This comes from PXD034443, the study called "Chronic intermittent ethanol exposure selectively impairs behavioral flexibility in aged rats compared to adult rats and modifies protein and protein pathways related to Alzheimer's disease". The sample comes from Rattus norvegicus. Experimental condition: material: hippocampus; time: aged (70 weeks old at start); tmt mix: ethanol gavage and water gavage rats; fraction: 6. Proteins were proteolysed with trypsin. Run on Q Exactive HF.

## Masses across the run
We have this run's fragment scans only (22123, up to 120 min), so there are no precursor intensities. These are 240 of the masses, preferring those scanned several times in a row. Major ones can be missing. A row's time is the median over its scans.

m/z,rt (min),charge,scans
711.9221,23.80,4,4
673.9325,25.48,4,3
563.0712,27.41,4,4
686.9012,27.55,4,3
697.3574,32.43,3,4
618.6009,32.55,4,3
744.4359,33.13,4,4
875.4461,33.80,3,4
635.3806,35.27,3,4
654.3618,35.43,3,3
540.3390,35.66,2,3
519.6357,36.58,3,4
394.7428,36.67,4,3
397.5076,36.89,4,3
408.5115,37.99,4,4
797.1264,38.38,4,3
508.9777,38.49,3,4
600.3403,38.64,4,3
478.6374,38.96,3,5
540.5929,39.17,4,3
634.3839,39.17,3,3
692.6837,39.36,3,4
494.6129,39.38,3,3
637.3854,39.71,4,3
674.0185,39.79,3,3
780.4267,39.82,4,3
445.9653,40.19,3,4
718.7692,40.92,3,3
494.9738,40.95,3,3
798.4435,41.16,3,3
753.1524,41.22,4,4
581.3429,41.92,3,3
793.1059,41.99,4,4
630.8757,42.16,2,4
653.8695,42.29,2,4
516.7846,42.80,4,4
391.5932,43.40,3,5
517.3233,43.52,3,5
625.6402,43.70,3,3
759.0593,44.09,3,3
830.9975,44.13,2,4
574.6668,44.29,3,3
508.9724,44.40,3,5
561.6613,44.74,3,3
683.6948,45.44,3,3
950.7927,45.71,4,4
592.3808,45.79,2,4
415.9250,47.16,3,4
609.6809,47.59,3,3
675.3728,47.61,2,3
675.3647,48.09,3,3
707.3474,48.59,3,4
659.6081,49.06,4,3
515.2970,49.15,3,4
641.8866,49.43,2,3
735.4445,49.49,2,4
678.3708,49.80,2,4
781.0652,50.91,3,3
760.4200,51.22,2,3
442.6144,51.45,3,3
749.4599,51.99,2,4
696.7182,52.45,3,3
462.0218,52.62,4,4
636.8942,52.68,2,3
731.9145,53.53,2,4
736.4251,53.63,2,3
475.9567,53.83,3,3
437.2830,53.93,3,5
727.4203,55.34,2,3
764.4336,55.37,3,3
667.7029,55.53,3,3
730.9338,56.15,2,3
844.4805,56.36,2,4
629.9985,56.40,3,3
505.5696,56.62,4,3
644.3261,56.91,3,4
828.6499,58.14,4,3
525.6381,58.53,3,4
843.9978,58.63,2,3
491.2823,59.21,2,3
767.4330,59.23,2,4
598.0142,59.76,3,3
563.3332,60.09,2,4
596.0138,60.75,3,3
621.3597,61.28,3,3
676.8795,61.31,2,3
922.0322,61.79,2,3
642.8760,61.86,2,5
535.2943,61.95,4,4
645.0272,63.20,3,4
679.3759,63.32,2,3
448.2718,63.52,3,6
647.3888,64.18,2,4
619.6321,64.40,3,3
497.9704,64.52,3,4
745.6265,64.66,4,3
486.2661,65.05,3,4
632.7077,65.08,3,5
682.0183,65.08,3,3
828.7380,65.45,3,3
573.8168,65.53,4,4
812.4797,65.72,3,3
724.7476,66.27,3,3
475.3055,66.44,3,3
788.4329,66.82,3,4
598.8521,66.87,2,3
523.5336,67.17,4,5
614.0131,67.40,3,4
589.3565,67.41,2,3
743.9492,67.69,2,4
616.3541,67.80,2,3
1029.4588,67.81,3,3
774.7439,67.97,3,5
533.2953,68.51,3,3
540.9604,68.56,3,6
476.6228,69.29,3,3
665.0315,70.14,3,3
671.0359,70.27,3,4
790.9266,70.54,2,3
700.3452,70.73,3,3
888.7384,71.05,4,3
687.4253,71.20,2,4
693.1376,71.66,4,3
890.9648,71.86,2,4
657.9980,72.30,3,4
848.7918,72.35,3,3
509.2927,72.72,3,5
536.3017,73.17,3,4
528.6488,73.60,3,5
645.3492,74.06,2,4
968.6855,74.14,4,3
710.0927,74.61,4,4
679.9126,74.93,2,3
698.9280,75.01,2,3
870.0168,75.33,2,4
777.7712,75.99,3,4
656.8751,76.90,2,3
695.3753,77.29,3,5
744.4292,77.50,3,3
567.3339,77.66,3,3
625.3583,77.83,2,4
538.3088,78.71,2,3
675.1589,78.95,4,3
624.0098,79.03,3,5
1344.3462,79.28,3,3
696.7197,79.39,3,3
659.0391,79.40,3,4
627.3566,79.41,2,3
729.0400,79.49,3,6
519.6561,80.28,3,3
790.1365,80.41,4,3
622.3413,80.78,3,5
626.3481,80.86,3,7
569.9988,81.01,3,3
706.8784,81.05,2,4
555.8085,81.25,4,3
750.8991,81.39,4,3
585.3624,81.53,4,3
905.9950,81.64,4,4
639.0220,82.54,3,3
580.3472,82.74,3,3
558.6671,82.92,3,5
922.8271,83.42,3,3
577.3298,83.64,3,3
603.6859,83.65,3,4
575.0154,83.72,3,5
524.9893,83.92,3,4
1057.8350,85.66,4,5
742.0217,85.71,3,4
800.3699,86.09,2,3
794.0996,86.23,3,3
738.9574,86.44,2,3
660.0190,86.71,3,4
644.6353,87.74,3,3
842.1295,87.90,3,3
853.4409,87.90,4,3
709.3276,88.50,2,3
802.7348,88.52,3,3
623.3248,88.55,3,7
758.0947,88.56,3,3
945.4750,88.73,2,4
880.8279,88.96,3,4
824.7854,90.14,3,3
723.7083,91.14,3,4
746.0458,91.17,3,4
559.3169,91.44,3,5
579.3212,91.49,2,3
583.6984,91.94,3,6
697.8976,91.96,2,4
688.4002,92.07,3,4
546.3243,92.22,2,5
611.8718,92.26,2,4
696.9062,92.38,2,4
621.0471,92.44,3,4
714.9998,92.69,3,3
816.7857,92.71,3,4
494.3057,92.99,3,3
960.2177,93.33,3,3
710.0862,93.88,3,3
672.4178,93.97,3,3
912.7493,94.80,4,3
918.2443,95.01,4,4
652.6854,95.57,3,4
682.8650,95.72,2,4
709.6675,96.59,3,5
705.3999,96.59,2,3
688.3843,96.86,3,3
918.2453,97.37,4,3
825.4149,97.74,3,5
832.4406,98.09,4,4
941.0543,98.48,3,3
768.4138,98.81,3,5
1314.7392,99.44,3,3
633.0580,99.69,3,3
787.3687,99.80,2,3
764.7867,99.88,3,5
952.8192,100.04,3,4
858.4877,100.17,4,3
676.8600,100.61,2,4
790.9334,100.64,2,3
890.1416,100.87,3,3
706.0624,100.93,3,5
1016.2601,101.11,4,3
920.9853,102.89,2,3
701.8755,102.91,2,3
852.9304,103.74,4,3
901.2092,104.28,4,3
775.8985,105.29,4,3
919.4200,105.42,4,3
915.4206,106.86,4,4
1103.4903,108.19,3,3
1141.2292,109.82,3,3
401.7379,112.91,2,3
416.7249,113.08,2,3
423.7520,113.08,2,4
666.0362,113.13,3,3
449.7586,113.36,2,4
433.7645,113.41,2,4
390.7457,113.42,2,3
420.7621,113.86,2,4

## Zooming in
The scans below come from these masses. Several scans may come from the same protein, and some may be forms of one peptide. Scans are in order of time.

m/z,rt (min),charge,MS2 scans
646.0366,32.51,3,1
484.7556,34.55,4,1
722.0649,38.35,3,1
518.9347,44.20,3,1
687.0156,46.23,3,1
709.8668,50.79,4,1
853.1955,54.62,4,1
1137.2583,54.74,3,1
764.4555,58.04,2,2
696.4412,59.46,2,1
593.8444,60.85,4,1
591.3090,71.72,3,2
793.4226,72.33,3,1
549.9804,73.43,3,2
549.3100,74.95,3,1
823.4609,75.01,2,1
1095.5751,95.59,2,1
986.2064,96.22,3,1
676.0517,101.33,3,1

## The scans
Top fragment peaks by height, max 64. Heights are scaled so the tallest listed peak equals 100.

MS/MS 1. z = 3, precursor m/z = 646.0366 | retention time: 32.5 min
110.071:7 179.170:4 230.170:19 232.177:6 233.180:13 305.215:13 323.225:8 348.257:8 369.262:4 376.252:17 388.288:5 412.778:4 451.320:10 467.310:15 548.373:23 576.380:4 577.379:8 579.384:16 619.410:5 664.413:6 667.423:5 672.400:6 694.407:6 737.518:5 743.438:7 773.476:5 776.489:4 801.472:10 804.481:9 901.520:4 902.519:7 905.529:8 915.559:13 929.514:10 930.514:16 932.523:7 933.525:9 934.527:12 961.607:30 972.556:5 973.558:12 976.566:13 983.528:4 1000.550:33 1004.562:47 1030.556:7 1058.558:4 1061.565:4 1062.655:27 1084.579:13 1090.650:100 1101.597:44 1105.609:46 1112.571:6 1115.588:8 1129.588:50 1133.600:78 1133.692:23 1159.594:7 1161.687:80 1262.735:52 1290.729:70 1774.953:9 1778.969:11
Putative IDs:
* (tmtpro)-SK(tmtpro)EAW(diox)DAGK(tmtpro), probability 40%
Source protein: Acetyl-CoA acetyltransferase, mitochondrial (Acat1, P17764), if the peptide is right
Ion assignments: 451.320 -> y1 | 579.384 -> y3 | 694.407 -> y4 | 983.528 -> y6 | 1112.571 -> y7 | 412.778 -> b2++ | 305.215 -> tag ion

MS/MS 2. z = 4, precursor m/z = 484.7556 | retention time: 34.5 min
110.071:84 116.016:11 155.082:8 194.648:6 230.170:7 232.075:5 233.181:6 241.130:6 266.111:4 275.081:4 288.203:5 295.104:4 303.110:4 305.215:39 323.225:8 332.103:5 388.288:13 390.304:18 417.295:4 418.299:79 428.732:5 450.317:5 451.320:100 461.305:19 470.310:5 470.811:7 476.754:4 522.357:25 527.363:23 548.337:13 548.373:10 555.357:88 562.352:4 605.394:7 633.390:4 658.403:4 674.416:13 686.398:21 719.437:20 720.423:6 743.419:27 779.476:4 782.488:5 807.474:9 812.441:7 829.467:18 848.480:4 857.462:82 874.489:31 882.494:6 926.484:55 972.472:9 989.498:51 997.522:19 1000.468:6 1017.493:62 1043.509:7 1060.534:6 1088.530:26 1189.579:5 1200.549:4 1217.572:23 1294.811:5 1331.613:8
Putative IDs:
* (tmtpro)-IHMGNC(cam)AENT(-h2o)AK(tmtpro), probability 90%
Source protein: Acetyl-CoA acetyltransferase, mitochondrial (Acat1, P17764)
Ion assignments: 451.320 -> y1 | 522.357 -> y2 | 605.394 -> y3 | 719.437 -> y4 | 848.480 -> y5 | 418.299 -> b1 | 555.357 -> b2 | 686.398 -> b3 | 743.419 -> b4 | 857.462 -> b5 | 1017.493 -> b6 | 1088.530 -> b7 | 1217.572 -> b8 | 1331.613 -> b9 | 1000.468 -> b6-NH3 | 1200.549 -> b8-NH3 | 390.304 -> a1 | 527.363 -> a2 | 658.403 -> a3 | 829.467 -> a5 | 989.498 -> a6 | 1060.534 -> a7 | 1189.579 -> a8 | 155.082 -> internal-T(-h2o)A | 232.075 -> internal-C(cam)A | 275.081 -> internal-NC(cam) | 303.110 -> internal-MGN | 332.103 -> internal-GNC(cam) | 110.071 -> imm. H | 305.215 -> tag ion

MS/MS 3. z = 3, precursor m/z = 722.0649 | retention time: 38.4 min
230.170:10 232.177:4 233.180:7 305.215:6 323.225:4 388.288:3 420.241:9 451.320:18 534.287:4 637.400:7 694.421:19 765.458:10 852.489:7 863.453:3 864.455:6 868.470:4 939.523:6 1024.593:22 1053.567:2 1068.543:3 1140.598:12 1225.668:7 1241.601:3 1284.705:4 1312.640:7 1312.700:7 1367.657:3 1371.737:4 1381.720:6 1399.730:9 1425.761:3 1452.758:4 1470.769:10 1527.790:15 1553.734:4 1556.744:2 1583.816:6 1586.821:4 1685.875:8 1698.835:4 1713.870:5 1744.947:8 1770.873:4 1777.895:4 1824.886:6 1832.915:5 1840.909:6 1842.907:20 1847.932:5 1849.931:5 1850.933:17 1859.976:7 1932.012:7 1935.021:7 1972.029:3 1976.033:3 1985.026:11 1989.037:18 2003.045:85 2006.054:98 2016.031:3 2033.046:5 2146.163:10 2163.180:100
Putative IDs:
* (tmtpro)-DK(tmtpro)GDSNSSAGWK(tmtpro), probability 99%
Source protein: Forkhead box protein O1 (Foxo1, G3V7R4)
Ion assignments: 451.320 -> y1 | 637.400 -> y2 | 694.421 -> y3 | 765.458 -> y4 | 852.489 -> y5 | 939.523 -> y6 | 1053.567 -> y7 | 1140.598 -> y8 | 1312.640 -> y10 | 1744.947 -> y11 | 420.241 -> b1 | 1024.593 -> b4 | 1225.668 -> b6 | 1312.700 -> b7 | 1399.730 -> b8 | 1470.769 -> b9 | 1527.790 -> b10 | 1713.870 -> b11 | 1381.720 -> b8-H2O | 1452.758 -> b9-H2O | 1284.705 -> a7 | 1371.737 -> a8 | 1685.875 -> a11 | 305.215 -> tag ion

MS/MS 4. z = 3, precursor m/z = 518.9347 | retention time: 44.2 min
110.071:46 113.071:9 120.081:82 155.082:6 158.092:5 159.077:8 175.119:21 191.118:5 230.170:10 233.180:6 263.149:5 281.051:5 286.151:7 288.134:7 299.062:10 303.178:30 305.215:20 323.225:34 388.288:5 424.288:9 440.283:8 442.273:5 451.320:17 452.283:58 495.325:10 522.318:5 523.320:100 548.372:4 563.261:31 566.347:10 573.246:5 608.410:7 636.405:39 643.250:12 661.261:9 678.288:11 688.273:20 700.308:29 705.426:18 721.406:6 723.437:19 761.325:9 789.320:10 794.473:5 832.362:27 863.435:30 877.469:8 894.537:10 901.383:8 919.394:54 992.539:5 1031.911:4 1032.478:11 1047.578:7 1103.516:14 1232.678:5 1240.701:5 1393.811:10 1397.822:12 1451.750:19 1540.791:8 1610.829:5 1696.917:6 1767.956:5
Putative IDs:
* (tmtpro)-LAFSAVC(cam)PDDR, probability 90%
Source protein: Regulator of G-protein signaling 12 (Rgs12, O08774)
Ion assignments: 175.119 -> y1 | 761.325 -> y6 | 832.362 -> y7 | 919.394 -> y8 | 636.405 -> b3 | 723.437 -> b4 | 794.473 -> b5 | 158.092 -> y1-NH3 | 901.383 -> y8-H2O | 705.426 -> b4-H2O | 608.410 -> a3 | 120.081 -> imm. F | 305.215 -> tag ion

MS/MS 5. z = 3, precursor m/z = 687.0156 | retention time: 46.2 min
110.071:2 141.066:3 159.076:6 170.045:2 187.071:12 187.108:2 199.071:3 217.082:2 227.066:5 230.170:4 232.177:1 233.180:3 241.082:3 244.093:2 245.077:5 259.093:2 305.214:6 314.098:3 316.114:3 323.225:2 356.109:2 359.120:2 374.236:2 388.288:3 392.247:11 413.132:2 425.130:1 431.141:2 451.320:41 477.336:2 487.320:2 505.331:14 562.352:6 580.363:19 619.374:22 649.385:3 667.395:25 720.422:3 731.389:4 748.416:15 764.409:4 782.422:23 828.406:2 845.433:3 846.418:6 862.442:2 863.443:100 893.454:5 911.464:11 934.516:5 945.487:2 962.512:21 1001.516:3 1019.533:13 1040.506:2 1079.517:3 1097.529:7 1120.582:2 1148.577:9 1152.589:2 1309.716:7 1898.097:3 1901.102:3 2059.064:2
Putative IDs:
* (tmtpro)-SLNEDVGEEDSEK(tmtpro), probability 99%
Source protein: Regulator of G-protein signaling 12 (Rgs12, O08774)
Ion assignments: 451.320 -> y1 | 580.363 -> y2 | 667.395 -> y3 | 782.422 -> y4 | 911.464 -> y5 | 1040.506 -> y6 | 1097.529 -> y7 | 392.247 -> b1 | 505.331 -> b2 | 619.374 -> b3 | 748.416 -> b4 | 863.443 -> b5 | 962.512 -> b6 | 1019.533 -> b7 | 1148.577 -> b8 | 562.352 -> y2-H2O | 649.385 -> y3-H2O | 764.409 -> y4-H2O | 893.454 -> y5-H2O | 1079.517 -> y7-H2O | 487.320 -> b2-H2O | 731.389 -> b4-NH3 | 845.433 -> b5-H2O | 846.418 -> b5-NH3 | 945.487 -> b6-NH3 | 1001.516 -> b7-H2O | 477.336 -> a2 | 720.422 -> a4 | 934.516 -> a6 | 1120.582 -> a8 | 159.076 -> internal-GE-CO | 187.071 -> internal-GE | 199.071 -> internal-SE-H2O | 217.082 -> internal-SE | 227.066 -> internal-ED-H2O | 241.082 -> internal-EE-H2O | 244.093 -> internal-NE | 245.077 -> internal-ED | 259.093 -> internal-EE | 316.114 -> internal-GEE | 359.120 -> internal-NED | 431.141 -> internal-GEED | 305.214 -> tag ion

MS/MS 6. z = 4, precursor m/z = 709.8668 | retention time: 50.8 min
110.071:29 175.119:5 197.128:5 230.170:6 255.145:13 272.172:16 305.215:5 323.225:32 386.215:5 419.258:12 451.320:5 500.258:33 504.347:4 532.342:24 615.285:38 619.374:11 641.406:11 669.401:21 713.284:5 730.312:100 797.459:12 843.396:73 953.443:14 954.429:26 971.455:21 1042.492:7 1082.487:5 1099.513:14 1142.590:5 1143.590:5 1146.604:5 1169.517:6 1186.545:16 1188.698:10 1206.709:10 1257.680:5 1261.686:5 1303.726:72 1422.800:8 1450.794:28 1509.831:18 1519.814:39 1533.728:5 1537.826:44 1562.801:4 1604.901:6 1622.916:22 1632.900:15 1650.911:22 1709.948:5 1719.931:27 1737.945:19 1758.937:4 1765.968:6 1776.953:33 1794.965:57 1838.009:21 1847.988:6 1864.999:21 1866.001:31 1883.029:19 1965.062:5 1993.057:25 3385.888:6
Putative IDs: not identified

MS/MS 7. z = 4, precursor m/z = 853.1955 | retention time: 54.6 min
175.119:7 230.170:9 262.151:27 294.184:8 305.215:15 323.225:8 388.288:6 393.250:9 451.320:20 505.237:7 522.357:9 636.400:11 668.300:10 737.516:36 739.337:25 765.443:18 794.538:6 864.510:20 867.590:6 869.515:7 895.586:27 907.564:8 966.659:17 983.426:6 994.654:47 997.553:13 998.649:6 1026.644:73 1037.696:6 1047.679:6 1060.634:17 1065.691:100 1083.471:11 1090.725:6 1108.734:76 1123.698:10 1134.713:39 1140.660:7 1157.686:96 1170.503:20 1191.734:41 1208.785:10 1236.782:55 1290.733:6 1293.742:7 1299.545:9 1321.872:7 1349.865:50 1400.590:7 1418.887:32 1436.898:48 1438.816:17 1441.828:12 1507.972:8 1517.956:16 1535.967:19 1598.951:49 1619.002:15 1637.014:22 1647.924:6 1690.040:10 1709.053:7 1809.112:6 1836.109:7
Putative IDs:
* (tmtpro)-TTSK(tmtpro)PLISVTAQSSTESTQDAYQDSR, probability 99%
Source protein: Disks large-associated protein 2 (Dlgap2, P97837)
Ion assignments: 175.119 -> y1 | 262.151 -> y2 | 505.237 -> y4 | 668.300 -> y5 | 739.337 -> y6 | 1083.471 -> y9 | 1170.503 -> y10 | 1299.545 -> y11 | 1400.590 -> y12 | 1026.644 -> b4 | 1123.698 -> b5 | 1236.782 -> b6 | 1349.865 -> b7 | 1436.898 -> b8 | 1535.967 -> b9 | 1637.014 -> b10 | 1836.109 -> b12 | 1418.887 -> b8-H2O | 1517.956 -> b9-H2O | 1619.002 -> b10-H2O | 1690.040 -> b11-H2O | 998.649 -> a4 | 1208.785 -> a6 | 1321.872 -> a7 | 1507.972 -> a9 | 305.215 -> tag ion

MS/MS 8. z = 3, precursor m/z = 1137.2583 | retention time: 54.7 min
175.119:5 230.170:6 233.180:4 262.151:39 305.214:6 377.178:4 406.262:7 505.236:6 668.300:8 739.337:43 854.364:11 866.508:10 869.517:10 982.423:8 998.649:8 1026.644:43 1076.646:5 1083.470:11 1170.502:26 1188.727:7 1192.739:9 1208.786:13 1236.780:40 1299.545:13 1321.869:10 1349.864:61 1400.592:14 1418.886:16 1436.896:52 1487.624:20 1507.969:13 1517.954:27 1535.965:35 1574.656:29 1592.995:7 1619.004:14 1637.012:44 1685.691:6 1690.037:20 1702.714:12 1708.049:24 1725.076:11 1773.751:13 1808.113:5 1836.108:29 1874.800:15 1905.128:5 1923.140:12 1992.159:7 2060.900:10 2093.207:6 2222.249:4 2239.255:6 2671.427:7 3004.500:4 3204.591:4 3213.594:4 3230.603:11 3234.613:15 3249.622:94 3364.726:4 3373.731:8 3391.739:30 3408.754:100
Same neutral mass as scan 7, at another charge and at about the same time. Shared peaks include scan 7's y2, y4, y5, y6, y9, y10, y11 and y12.
Putative IDs:
* (tmtpro)-TTSK(tmtpro)PLISVTAQSSTESTQDAYQDSR, probability 99%
Source protein: Disks large-associated protein 2 (Dlgap2, P97837)
Ion assignments: 175.119 -> y1 | 262.151 -> y2 | 377.178 -> y3 | 505.236 -> y4 | 668.300 -> y5 | 739.337 -> y6 | 854.364 -> y7 | 982.423 -> y8 | 1083.470 -> y9 | 1170.502 -> y10 | 1299.545 -> y11 | 1400.592 -> y12 | 1487.624 -> y13 | 1574.656 -> y14 | 1702.714 -> y15 | 1773.751 -> y16 | 1874.800 -> y17 | 2060.900 -> y19 | 3004.500 -> y25 | 406.262 -> b1 | 1026.644 -> b4 | 1236.780 -> b6 | 1349.864 -> b7 | 1436.896 -> b8 | 1535.965 -> b9 | 1637.012 -> b10 | 1708.049 -> b11 | 1836.108 -> b12 | 1923.140 -> b13 | 2671.427 -> b20 | 1685.691 -> y15-NH3 | 1418.886 -> b8-H2O | 1517.954 -> b9-H2O | 1619.004 -> b10-H2O | 1690.037 -> b11-H2O | 1905.128 -> b13-H2O | 1992.159 -> b14-H2O | 2093.207 -> b15-H2O | 2222.249 -> b16-H2O | 998.649 -> a4 | 1208.786 -> a6 | 1321.869 -> a7 | 1507.969 -> a9 | 1808.113 -> a12 | 305.214 -> tag ion

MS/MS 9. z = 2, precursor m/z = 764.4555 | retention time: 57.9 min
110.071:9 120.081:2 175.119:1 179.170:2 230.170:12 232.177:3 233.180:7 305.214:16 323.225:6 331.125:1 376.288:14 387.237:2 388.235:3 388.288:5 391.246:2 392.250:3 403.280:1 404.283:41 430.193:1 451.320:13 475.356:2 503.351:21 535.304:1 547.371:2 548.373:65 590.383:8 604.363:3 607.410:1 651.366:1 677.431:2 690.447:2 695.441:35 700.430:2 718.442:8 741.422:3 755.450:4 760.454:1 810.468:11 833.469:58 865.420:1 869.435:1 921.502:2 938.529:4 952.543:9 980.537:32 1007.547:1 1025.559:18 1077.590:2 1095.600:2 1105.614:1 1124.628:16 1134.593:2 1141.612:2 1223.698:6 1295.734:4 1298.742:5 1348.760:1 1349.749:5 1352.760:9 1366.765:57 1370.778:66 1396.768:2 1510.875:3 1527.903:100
Putative IDs:
* (tmtpro)-VVSQDFPK(tmtpro), probability 99%
Source protein: Glutamate receptor 1 (Gria1, P19490)
Ion assignments: 451.320 -> y1 | 548.373 -> y2 | 695.441 -> y3 | 810.468 -> y4 | 938.529 -> y5 | 1025.559 -> y6 | 1124.628 -> y7 | 404.283 -> b1 | 503.351 -> b2 | 590.383 -> b3 | 718.442 -> b4 | 833.469 -> b5 | 980.537 -> b6 | 1077.590 -> b7 | 677.431 -> y3-H2O | 921.502 -> y5-NH3 | 1007.547 -> y6-H2O | 700.430 -> b4-H2O | 376.288 -> a1 | 475.356 -> a2 | 690.447 -> a4 | 952.543 -> a6 | 755.450 -> p-H2O++ | 1527.903 -> p | 331.125 -> internal-SQD | 430.193 -> internal-VSQD | 120.081 -> imm. F | 305.214 -> tag ion

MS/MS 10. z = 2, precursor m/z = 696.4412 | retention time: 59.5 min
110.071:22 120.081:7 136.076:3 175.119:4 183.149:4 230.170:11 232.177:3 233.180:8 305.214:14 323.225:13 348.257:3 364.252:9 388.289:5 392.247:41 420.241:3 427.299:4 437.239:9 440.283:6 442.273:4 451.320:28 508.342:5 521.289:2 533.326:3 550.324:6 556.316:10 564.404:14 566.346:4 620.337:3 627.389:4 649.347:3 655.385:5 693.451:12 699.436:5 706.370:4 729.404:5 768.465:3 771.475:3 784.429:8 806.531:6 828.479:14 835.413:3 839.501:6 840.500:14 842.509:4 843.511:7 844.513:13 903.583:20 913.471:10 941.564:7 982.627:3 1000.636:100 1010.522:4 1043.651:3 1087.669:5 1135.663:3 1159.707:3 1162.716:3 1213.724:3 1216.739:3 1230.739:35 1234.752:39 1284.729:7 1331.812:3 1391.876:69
Putative IDs:
* (tmtpro)-SPPLEIK(tmtpro), probability 99%
Source protein: Sphingomyelin synthase-related protein 1 (Samd8, Q641X0)
Ion assignments: 451.320 -> y1 | 564.404 -> y2 | 693.451 -> y3 | 806.531 -> y4 | 903.583 -> y5 | 1000.636 -> y6 | 392.247 -> b1 | 699.436 -> b4 | 828.479 -> b5 | 941.564 -> b6 | 982.627 -> y6-H2O | 364.252 -> a1 | 1391.876 -> p | 437.239 -> internal-PPLE | 550.324 -> internal-PPLEI | 305.214 -> tag ion
Probably co-isolated: (tmtpro)-SEAGGEASGTTTVAVK(tmtpro)PGLWTR/4 at m/z 696.63, with 175.119 -> y1 | 521.289 -> b2 | 649.347 -> b4 | 706.370 -> b5 | 729.404 -> y6 | 835.413 -> b6 | 1331.812 -> y9

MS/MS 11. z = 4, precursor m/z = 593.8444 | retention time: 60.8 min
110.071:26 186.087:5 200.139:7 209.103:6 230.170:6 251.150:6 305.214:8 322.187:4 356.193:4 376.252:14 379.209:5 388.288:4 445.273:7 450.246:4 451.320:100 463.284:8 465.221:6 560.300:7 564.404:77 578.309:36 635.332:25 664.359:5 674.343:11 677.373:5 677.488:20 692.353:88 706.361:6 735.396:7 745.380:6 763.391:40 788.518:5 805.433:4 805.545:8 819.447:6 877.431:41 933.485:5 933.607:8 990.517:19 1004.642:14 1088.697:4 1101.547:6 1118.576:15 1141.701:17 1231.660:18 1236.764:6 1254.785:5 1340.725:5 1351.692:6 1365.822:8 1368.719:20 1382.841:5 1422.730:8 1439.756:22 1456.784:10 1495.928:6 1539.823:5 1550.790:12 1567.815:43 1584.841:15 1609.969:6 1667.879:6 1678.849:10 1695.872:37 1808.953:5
Putative IDs:
* (tmtpro)-ASDGGANIQLHAQQLLK(tmtpro), probability 99%
Source protein: Serine/threonine-protein kinase SIK3 (Sik3, M0RD40)
Ion assignments: 451.320 -> y1 | 564.404 -> y2 | 677.488 -> y3 | 805.545 -> y4 | 933.607 -> y5 | 1004.642 -> y6 | 1141.701 -> y7 | 1254.785 -> y8 | 1382.841 -> y9 | 1495.928 -> y10 | 1609.969 -> y11 | 376.252 -> b1 | 463.284 -> b2 | 578.309 -> b3 | 635.332 -> b4 | 692.353 -> b5 | 763.391 -> b6 | 877.431 -> b7 | 990.517 -> b8 | 1118.576 -> b9 | 1231.660 -> b10 | 1368.719 -> b11 | 1439.756 -> b12 | 1567.815 -> b13 | 1695.872 -> b14 | 1808.953 -> b15 | 788.518 -> y4-NH3 | 1365.822 -> y9-NH3 | 445.273 -> b2-H2O | 560.300 -> b3-H2O | 674.343 -> b5-H2O | 745.380 -> b6-H2O | 1101.547 -> b9-NH3 | 1351.692 -> b11-NH3 | 1422.730 -> b12-NH3 | 1550.790 -> b13-NH3 | 1678.849 -> b14-NH3 | 664.359 -> a5 | 735.396 -> a6 | 1340.725 -> a11 | 1539.823 -> a13 | 1667.879 -> a14 | 186.087 -> internal-AN | 209.103 -> internal-HA | 251.150 -> internal-LH | 322.187 -> internal-LHA | 356.193 -> internal-NIQ | 379.209 -> internal-QLH | 450.246 -> internal-QLHA | 465.221 -> internal-HAQQ | 110.071 -> imm. H | 305.214 -> tag ion

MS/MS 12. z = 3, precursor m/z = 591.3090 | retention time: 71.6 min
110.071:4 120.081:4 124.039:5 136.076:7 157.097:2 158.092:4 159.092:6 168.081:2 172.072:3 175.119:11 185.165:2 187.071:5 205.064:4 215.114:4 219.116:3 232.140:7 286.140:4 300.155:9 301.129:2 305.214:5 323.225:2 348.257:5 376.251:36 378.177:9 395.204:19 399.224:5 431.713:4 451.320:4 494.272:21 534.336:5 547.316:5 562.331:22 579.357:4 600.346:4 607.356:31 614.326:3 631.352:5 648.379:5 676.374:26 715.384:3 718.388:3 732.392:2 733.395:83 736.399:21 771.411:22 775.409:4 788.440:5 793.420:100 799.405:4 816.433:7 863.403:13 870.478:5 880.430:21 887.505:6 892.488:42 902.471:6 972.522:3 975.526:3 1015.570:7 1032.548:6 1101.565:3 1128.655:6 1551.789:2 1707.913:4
Putative IDs:
* (tmtpro)-AWNGM(ox)VGELVYGR, probability 99%
Source protein: Glutamate receptor 1 (Gria1, P19490)
Ion assignments: 175.119 -> y1 | 232.140 -> y2 | 395.204 -> y3 | 494.272 -> y4 | 607.356 -> y5 | 736.399 -> y6 | 793.420 -> y7 | 892.488 -> y8 | 376.251 -> b1 | 562.331 -> b2 | 676.374 -> b3 | 733.395 -> b4 | 880.430 -> b5 | 158.092 -> y1-NH3 | 215.114 -> y2-NH3 | 378.177 -> y3-NH3 | 718.388 -> y6-H2O | 775.409 -> y7-H2O | 975.526 -> y9-CH4SO | 1032.548 -> y10-CH4SO | 715.384 -> b4-H2O | 816.433 -> b5-CH4SO | 863.403 -> b5-NH3 | 972.522 -> b7-CH4SO | 1101.565 -> b8-CH4SO | 348.257 -> a1 | 534.336 -> a2 | 648.379 -> a3 | 157.097 -> internal-VG | 172.072 -> internal-NG | 187.071 -> internal-GE | 205.064 -> internal-GM(ox) | 286.140 -> internal-VGE | 300.155 -> internal-GEL | 301.129 -> internal-WN | 399.224 -> internal-VGEL | 136.076 -> imm. Y | 159.092 -> imm. W | 305.214 -> tag ion

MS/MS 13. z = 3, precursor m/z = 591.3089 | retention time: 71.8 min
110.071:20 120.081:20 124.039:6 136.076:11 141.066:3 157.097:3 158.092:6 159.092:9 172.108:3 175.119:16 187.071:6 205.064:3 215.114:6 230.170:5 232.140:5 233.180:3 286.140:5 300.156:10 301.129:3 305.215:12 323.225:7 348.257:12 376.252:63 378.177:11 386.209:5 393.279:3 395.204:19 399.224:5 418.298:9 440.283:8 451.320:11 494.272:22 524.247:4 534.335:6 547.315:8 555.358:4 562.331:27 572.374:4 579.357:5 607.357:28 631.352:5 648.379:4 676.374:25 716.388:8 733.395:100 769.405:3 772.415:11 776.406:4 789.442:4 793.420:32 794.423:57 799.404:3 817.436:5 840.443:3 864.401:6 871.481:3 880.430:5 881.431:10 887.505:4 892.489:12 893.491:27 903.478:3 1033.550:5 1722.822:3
The same precursor as scan 12 and at about the same time. Shared peaks include that scan's b5, y1, y2, y3, y4, y5, y7 and y8.
Putative IDs:
* (tmtpro)-AWNGM(ox)VGELVYGR, probability 99%
Source protein: Glutamate receptor 1 (Gria1, P19490)
Ion assignments: 175.119 -> y1 | 232.140 -> y2 | 395.204 -> y3 | 494.272 -> y4 | 607.357 -> y5 | 793.420 -> y7 | 892.489 -> y8 | 376.252 -> b1 | 562.331 -> b2 | 676.374 -> b3 | 733.395 -> b4 | 880.430 -> b5 | 158.092 -> y1-NH3 | 215.114 -> y2-NH3 | 378.177 -> y3-NH3 | 348.257 -> a1 | 534.335 -> a2 | 648.379 -> a3 | 157.097 -> internal-VG | 187.071 -> internal-GE | 205.064 -> internal-GM(ox) | 286.140 -> internal-VGE | 300.156 -> internal-GEL | 301.129 -> internal-WN | 399.224 -> internal-VGEL | 136.076 -> imm. Y | 159.092 -> imm. W | 305.215 -> tag ion

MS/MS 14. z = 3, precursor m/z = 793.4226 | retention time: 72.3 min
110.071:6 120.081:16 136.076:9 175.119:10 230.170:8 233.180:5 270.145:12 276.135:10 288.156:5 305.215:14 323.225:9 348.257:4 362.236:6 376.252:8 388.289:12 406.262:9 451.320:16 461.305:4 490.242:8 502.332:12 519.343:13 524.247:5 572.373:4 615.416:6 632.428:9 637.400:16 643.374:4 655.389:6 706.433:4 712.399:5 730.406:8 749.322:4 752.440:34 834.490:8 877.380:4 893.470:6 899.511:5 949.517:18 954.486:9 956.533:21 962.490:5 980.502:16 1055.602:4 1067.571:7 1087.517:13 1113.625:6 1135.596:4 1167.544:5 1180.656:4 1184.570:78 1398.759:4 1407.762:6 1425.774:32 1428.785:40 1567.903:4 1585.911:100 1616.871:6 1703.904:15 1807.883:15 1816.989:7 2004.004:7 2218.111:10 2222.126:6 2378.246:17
Putative IDs:
* (tmtpro)-GPPSSYSPSTGVGFPPAQALR selected as M+1, probability 99%
Source protein: Serine/threonine-protein kinase SIK3 (Sik3, M0RD40)
Ion assignments: 175.119 -> y1 | 655.389 -> y6 | 752.440 -> y7 | 899.511 -> y8 | 956.533 -> y9 | 1055.602 -> y10 | 362.236 -> b1 | 643.374 -> b4 | 730.406 -> b5 | 893.470 -> b6 | 980.502 -> b7 | 712.399 -> b5-H2O | 962.490 -> b7-H2O | 120.081 -> imm. F | 136.076 -> imm. Y | 305.215 -> tag ion

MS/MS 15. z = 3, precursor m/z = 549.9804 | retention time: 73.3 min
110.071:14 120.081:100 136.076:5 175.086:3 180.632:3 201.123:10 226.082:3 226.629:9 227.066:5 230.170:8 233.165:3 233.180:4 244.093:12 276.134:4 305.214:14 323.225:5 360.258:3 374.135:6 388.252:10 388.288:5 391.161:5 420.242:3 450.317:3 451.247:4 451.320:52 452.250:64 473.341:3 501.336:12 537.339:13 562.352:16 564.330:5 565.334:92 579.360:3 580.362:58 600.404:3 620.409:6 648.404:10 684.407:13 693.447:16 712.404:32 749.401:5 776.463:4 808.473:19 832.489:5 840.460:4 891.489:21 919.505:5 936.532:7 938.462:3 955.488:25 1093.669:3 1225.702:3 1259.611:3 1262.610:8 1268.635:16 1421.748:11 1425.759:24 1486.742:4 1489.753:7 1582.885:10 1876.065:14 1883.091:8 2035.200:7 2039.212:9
Putative IDs:
* (tmtpro)-M(ox)LFQDLEK(tmtpro), probability 99%
Source protein: Glutamate receptor 1 (Gria1, P19490)
Ion assignments: 451.320 -> y1 | 580.362 -> y2 | 693.447 -> y3 | 808.473 -> y4 | 936.532 -> y5 | 452.250 -> b1 | 565.334 -> b2 | 712.404 -> b3 | 840.460 -> b4 | 955.488 -> b5 | 562.352 -> y2-H2O | 919.505 -> y5-NH3 | 501.336 -> b2-CH4SO | 648.404 -> b3-CH4SO | 776.463 -> b4-CH4SO | 891.489 -> b5-CH4SO | 938.462 -> b5-NH3 | 537.339 -> a2 | 684.407 -> a3 | 244.093 -> internal-QD | 276.134 -> internal-FQ | 391.161 -> internal-FQD | 120.081 -> imm. F | 305.214 -> tag ion

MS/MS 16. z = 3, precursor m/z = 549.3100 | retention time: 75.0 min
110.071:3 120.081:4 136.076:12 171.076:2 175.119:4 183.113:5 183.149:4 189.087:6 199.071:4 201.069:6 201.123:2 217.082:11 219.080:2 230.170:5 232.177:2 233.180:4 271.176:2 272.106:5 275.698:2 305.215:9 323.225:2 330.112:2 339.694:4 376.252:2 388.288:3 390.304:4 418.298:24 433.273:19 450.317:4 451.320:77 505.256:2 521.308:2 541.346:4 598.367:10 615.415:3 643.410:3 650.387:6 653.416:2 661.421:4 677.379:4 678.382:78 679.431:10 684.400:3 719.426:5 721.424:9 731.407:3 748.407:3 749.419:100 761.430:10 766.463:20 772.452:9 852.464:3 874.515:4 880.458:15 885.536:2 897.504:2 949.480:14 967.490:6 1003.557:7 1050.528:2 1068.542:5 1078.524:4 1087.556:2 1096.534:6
Putative IDs:
* (tmtpro)-LMEAMSEVK(tmtpro), probability 99%
Source protein: Vacuolar protein sorting-associated protein 33B (Vps33b, Q63616)
Ion assignments: 451.320 -> y1 | 275.698 -> y2++ | 679.431 -> y3 | 766.463 -> y4 | 897.504 -> y5 | 418.298 -> b1 | 678.382 -> b3 | 749.419 -> b4 | 880.458 -> b5 | 967.490 -> b6 | 1096.534 -> b7 | 661.421 -> y3-H2O | 731.407 -> b4-H2O | 949.480 -> b6-H2O | 1078.524 -> b7-H2O | 390.304 -> a1 | 650.387 -> a3 | 721.424 -> a4 | 852.464 -> a5 | 1068.542 -> a7 | 189.087 -> internal-SE-CO | 199.071 -> internal-SE-H2O | 201.069 -> internal-MS-H2O | 217.082 -> internal-SE | 219.080 -> internal-MS | 305.215 -> tag ion

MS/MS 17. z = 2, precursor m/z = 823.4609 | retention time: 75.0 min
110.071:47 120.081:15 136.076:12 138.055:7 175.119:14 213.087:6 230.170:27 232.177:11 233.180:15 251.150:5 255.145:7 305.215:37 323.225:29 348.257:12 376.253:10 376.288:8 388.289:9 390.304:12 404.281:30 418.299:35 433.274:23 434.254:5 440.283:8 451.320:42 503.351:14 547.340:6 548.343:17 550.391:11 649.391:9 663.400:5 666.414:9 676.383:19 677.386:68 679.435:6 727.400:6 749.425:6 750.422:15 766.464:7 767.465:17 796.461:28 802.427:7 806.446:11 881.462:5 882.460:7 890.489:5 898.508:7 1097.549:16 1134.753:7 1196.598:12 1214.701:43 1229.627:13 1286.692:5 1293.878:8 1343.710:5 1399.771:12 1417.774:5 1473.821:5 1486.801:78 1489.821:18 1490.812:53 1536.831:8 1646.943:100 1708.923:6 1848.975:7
Same neutral mass as scan 16, in a different charge state and at about the same time. The peaks in common include scan 16's b1, b4, y1, y3 and y4.
Putative IDs:
* (tmtpro)-LMEAMSEVK(tmtpro), probability 90%
Source protein: Vacuolar protein sorting-associated protein 33B (Vps33b, Q63616)
Ion assignments: 451.320 -> y1 | 550.391 -> y2 | 679.435 -> y3 | 766.464 -> y4 | 418.299 -> b1 | 749.425 -> b4 | 390.304 -> a1 | 305.215 -> tag ion

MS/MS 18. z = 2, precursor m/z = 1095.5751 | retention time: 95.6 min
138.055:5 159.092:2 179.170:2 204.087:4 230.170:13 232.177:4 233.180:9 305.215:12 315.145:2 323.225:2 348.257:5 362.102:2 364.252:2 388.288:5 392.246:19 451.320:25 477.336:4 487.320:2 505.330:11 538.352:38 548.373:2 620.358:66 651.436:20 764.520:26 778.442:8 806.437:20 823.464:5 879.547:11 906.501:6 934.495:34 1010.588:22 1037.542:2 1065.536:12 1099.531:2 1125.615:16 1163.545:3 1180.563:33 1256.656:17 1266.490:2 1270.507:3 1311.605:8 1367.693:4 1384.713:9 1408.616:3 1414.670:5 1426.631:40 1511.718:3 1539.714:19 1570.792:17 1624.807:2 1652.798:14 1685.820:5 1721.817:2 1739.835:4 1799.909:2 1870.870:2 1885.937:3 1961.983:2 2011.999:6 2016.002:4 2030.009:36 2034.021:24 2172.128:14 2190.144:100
Putative IDs:
* (tmtpro)-SLDWQMDMDLLSK(tmtpro), probability 99%
Source protein: 26S proteasome non-ATPase regulatory subunit 6 (Psmd6, Q6PCT9)
Ion assignments: 451.320 -> y1 | 538.352 -> y2 | 651.436 -> y3 | 764.520 -> y4 | 879.547 -> y5 | 1010.588 -> y6 | 1125.615 -> y7 | 1256.656 -> y8 | 1384.713 -> y9 | 1570.792 -> y10 | 1685.820 -> y11 | 392.246 -> b1 | 505.330 -> b2 | 620.358 -> b3 | 806.437 -> b4 | 934.495 -> b5 | 1065.536 -> b6 | 1180.563 -> b7 | 1311.605 -> b8 | 1426.631 -> b9 | 1539.714 -> b10 | 1652.798 -> b11 | 1739.835 -> b12 | 1367.693 -> y9-NH3 | 487.320 -> b2-H2O | 1163.545 -> b7-NH3 | 1408.616 -> b9-H2O | 1721.817 -> b12-H2O | 364.252 -> a1 | 477.336 -> a2 | 778.442 -> a4 | 906.501 -> a5 | 1037.542 -> a6 | 1511.718 -> a10 | 1624.807 -> a11 | 2190.144 -> p | 315.145 -> internal-WQ | 362.102 -> internal-DMD | 159.092 -> imm. W | 305.215 -> tag ion

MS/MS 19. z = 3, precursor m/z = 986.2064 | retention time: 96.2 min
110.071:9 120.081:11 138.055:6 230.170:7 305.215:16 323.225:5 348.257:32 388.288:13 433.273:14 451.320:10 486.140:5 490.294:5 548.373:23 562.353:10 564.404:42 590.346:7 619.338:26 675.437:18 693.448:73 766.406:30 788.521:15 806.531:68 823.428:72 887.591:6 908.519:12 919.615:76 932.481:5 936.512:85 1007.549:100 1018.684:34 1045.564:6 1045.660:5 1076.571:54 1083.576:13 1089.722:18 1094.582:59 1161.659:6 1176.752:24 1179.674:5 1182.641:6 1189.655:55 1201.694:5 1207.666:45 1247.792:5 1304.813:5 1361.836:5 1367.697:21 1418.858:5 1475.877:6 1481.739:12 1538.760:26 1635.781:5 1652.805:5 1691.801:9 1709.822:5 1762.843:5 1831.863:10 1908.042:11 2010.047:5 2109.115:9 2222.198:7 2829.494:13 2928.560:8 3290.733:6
Putative IDs:
* (tmtpro)-QGEFGLASIC(cam)NGGGGASAVLIEK(tmtpro)L, probability 99%
Source protein: Acetyl-CoA acetyltransferase, mitochondrial (Acat1, P17764)
Ion assignments: 564.404 -> y2 | 693.448 -> y3 | 806.531 -> y4 | 919.615 -> y5 | 1018.684 -> y6 | 1089.722 -> y7 | 1176.752 -> y8 | 1247.792 -> y9 | 1304.813 -> y10 | 1361.836 -> y11 | 1418.858 -> y12 | 1475.877 -> y13 | 433.273 -> b1 | 490.294 -> b2 | 619.338 -> b3 | 766.406 -> b4 | 823.428 -> b5 | 936.512 -> b6 | 1007.549 -> b7 | 1094.582 -> b8 | 1207.666 -> b9 | 1367.697 -> b10 | 1481.739 -> b11 | 1538.760 -> b12 | 1652.805 -> b14 | 1709.822 -> b15 | 675.437 -> y3-H2O | 788.521 -> y4-H2O | 1076.571 -> b8-H2O | 1189.655 -> b9-H2O | 1635.781 -> b14-NH3 | 1691.801 -> b15-H2O | 1762.843 -> b16-H2O | 908.519 -> a6 | 1179.674 -> a9 | 562.353 -> internal-EK(tmtpro) | 120.081 -> imm. F | 305.215 -> tag ion

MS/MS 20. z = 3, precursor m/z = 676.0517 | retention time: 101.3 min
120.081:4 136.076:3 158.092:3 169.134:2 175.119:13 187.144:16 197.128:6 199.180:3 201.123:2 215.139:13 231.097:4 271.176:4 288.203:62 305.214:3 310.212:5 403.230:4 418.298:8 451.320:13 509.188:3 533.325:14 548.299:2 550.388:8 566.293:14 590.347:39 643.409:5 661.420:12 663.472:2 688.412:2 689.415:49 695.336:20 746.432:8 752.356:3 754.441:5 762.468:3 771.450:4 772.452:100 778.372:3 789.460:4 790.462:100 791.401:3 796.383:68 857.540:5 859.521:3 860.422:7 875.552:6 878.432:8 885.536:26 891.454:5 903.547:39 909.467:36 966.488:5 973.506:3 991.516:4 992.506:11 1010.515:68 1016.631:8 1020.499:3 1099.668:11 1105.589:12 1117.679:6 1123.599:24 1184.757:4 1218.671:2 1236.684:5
Putative IDs:
* (tmtpro)-LDGVTLLTLTEYDLR, probability 99%
Source protein: Sphingomyelin synthase-related protein 1 (Samd8, Q641X0)
Ion assignments: 175.119 -> y1 | 288.203 -> y2 | 403.230 -> y3 | 566.293 -> y4 | 695.336 -> y5 | 796.383 -> y6 | 909.467 -> y7 | 1010.515 -> y8 | 1123.599 -> y9 | 1236.684 -> y10 | 418.298 -> b1 | 533.325 -> b2 | 590.347 -> b3 | 689.415 -> b4 | 790.462 -> b5 | 903.547 -> b6 | 1016.631 -> b7 | 1117.679 -> b8 | 158.092 -> y1-NH3 | 271.176 -> y2-NH3 | 778.372 -> y6-H2O | 891.454 -> y7-H2O | 992.506 -> y8-H2O | 1105.589 -> y9-H2O | 1218.671 -> y10-H2O | 772.452 -> b5-H2O | 885.536 -> b6-H2O | 1099.668 -> b8-H2O | 661.420 -> a4 | 762.468 -> a5 | 875.552 -> a6 | 187.144 -> internal-TL-CO | 197.128 -> internal-TL-H2O | 201.123 -> internal-VT | 215.139 -> internal-TL | 231.097 -> internal-TE | 509.188 -> internal-TEYD | 136.076 -> imm. Y | 305.214 -> tag ion

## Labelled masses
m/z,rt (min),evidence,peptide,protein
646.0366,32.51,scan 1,(tmtpro)-SK(tmtpro)EAW(diox)DAGK(tmtpro) (only a guess),"Acat1, if the peptide is right"
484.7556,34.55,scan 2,(tmtpro)-IHMGNC(cam)AENT(-h2o)AK(tmtpro),Acat1
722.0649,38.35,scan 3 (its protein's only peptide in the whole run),(tmtpro)-DK(tmtpro)GDSNSSAGWK(tmtpro),Foxo1 (rests on one peptide)
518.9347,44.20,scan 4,(tmtpro)-LAFSAVC(cam)PDDR,Rgs12
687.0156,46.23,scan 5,(tmtpro)-SLNEDVGEEDSEK(tmtpro),Rgs12
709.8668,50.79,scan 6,unlabelled,-
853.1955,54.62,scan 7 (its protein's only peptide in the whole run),(tmtpro)-TTSK(tmtpro)PLISVTAQSSTESTQDAYQDSR,Dlgap2 (rests on one peptide)
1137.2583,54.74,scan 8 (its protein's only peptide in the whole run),(tmtpro)-TTSK(tmtpro)PLISVTAQSSTESTQDAYQDSR,Dlgap2 (rests on one peptide)
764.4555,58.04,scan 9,(tmtpro)-VVSQDFPK(tmtpro),Gria1
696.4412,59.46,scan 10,(tmtpro)-SPPLEIK(tmtpro),Samd8
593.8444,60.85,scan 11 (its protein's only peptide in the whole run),(tmtpro)-ASDGGANIQLHAQQLLK(tmtpro),Sik3 (rests on one peptide)
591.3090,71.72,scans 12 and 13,(tmtpro)-AWNGM(ox)VGELVYGR,Gria1
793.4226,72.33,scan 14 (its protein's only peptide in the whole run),(tmtpro)-GPPSSYSPSTGVGFPPAQALR selected as M+1,Sik3 (rests on one peptide)
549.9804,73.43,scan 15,(tmtpro)-M(ox)LFQDLEK(tmtpro),Gria1
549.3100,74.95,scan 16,(tmtpro)-LMEAMSEVK(tmtpro),Vps33b
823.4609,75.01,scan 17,(tmtpro)-LMEAMSEVK(tmtpro),Vps33b
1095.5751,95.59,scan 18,(tmtpro)-SLDWQMDMDLLSK(tmtpro),Psmd6
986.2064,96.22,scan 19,(tmtpro)-QGEFGLASIC(cam)NGGGGASAVLIEK(tmtpro)L,Acat1
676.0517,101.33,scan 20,(tmtpro)-LDGVTLLTLTEYDLR,Samd8

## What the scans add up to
- Scans 2 and 19: 2 peptides of Acetyl-CoA acetyltransferase, mitochondrial (Acat1, P17764). These scans cover residues 188-199 and 401-424 of its 424 residues. Scan 1 may belong here too.
- Scans 4 and 5: 2 peptides of Regulator of G-protein signaling 12 (Rgs12, O08774). These scans cover residues 298-308 and 879-891 of its 1387 residues.
- Scans 9, 12, 13 and 15: 3 peptides of Glutamate receptor 1 (Gria1, P19490). These scans cover residues 187-194, 473-485 and 879-886 of its 907 residues.
- Scans 10 and 20: 2 peptides of Sphingomyelin synthase-related protein 1 (Samd8, Q641X0). These scans cover residues 102-123 of its 478 residues.
- Scans 11 and 14: 2 peptides of Serine/threonine-protein kinase SIK3 (Sik3, M0RD40). These scans cover residues 550-566 and 949-969 of its 1369 residues.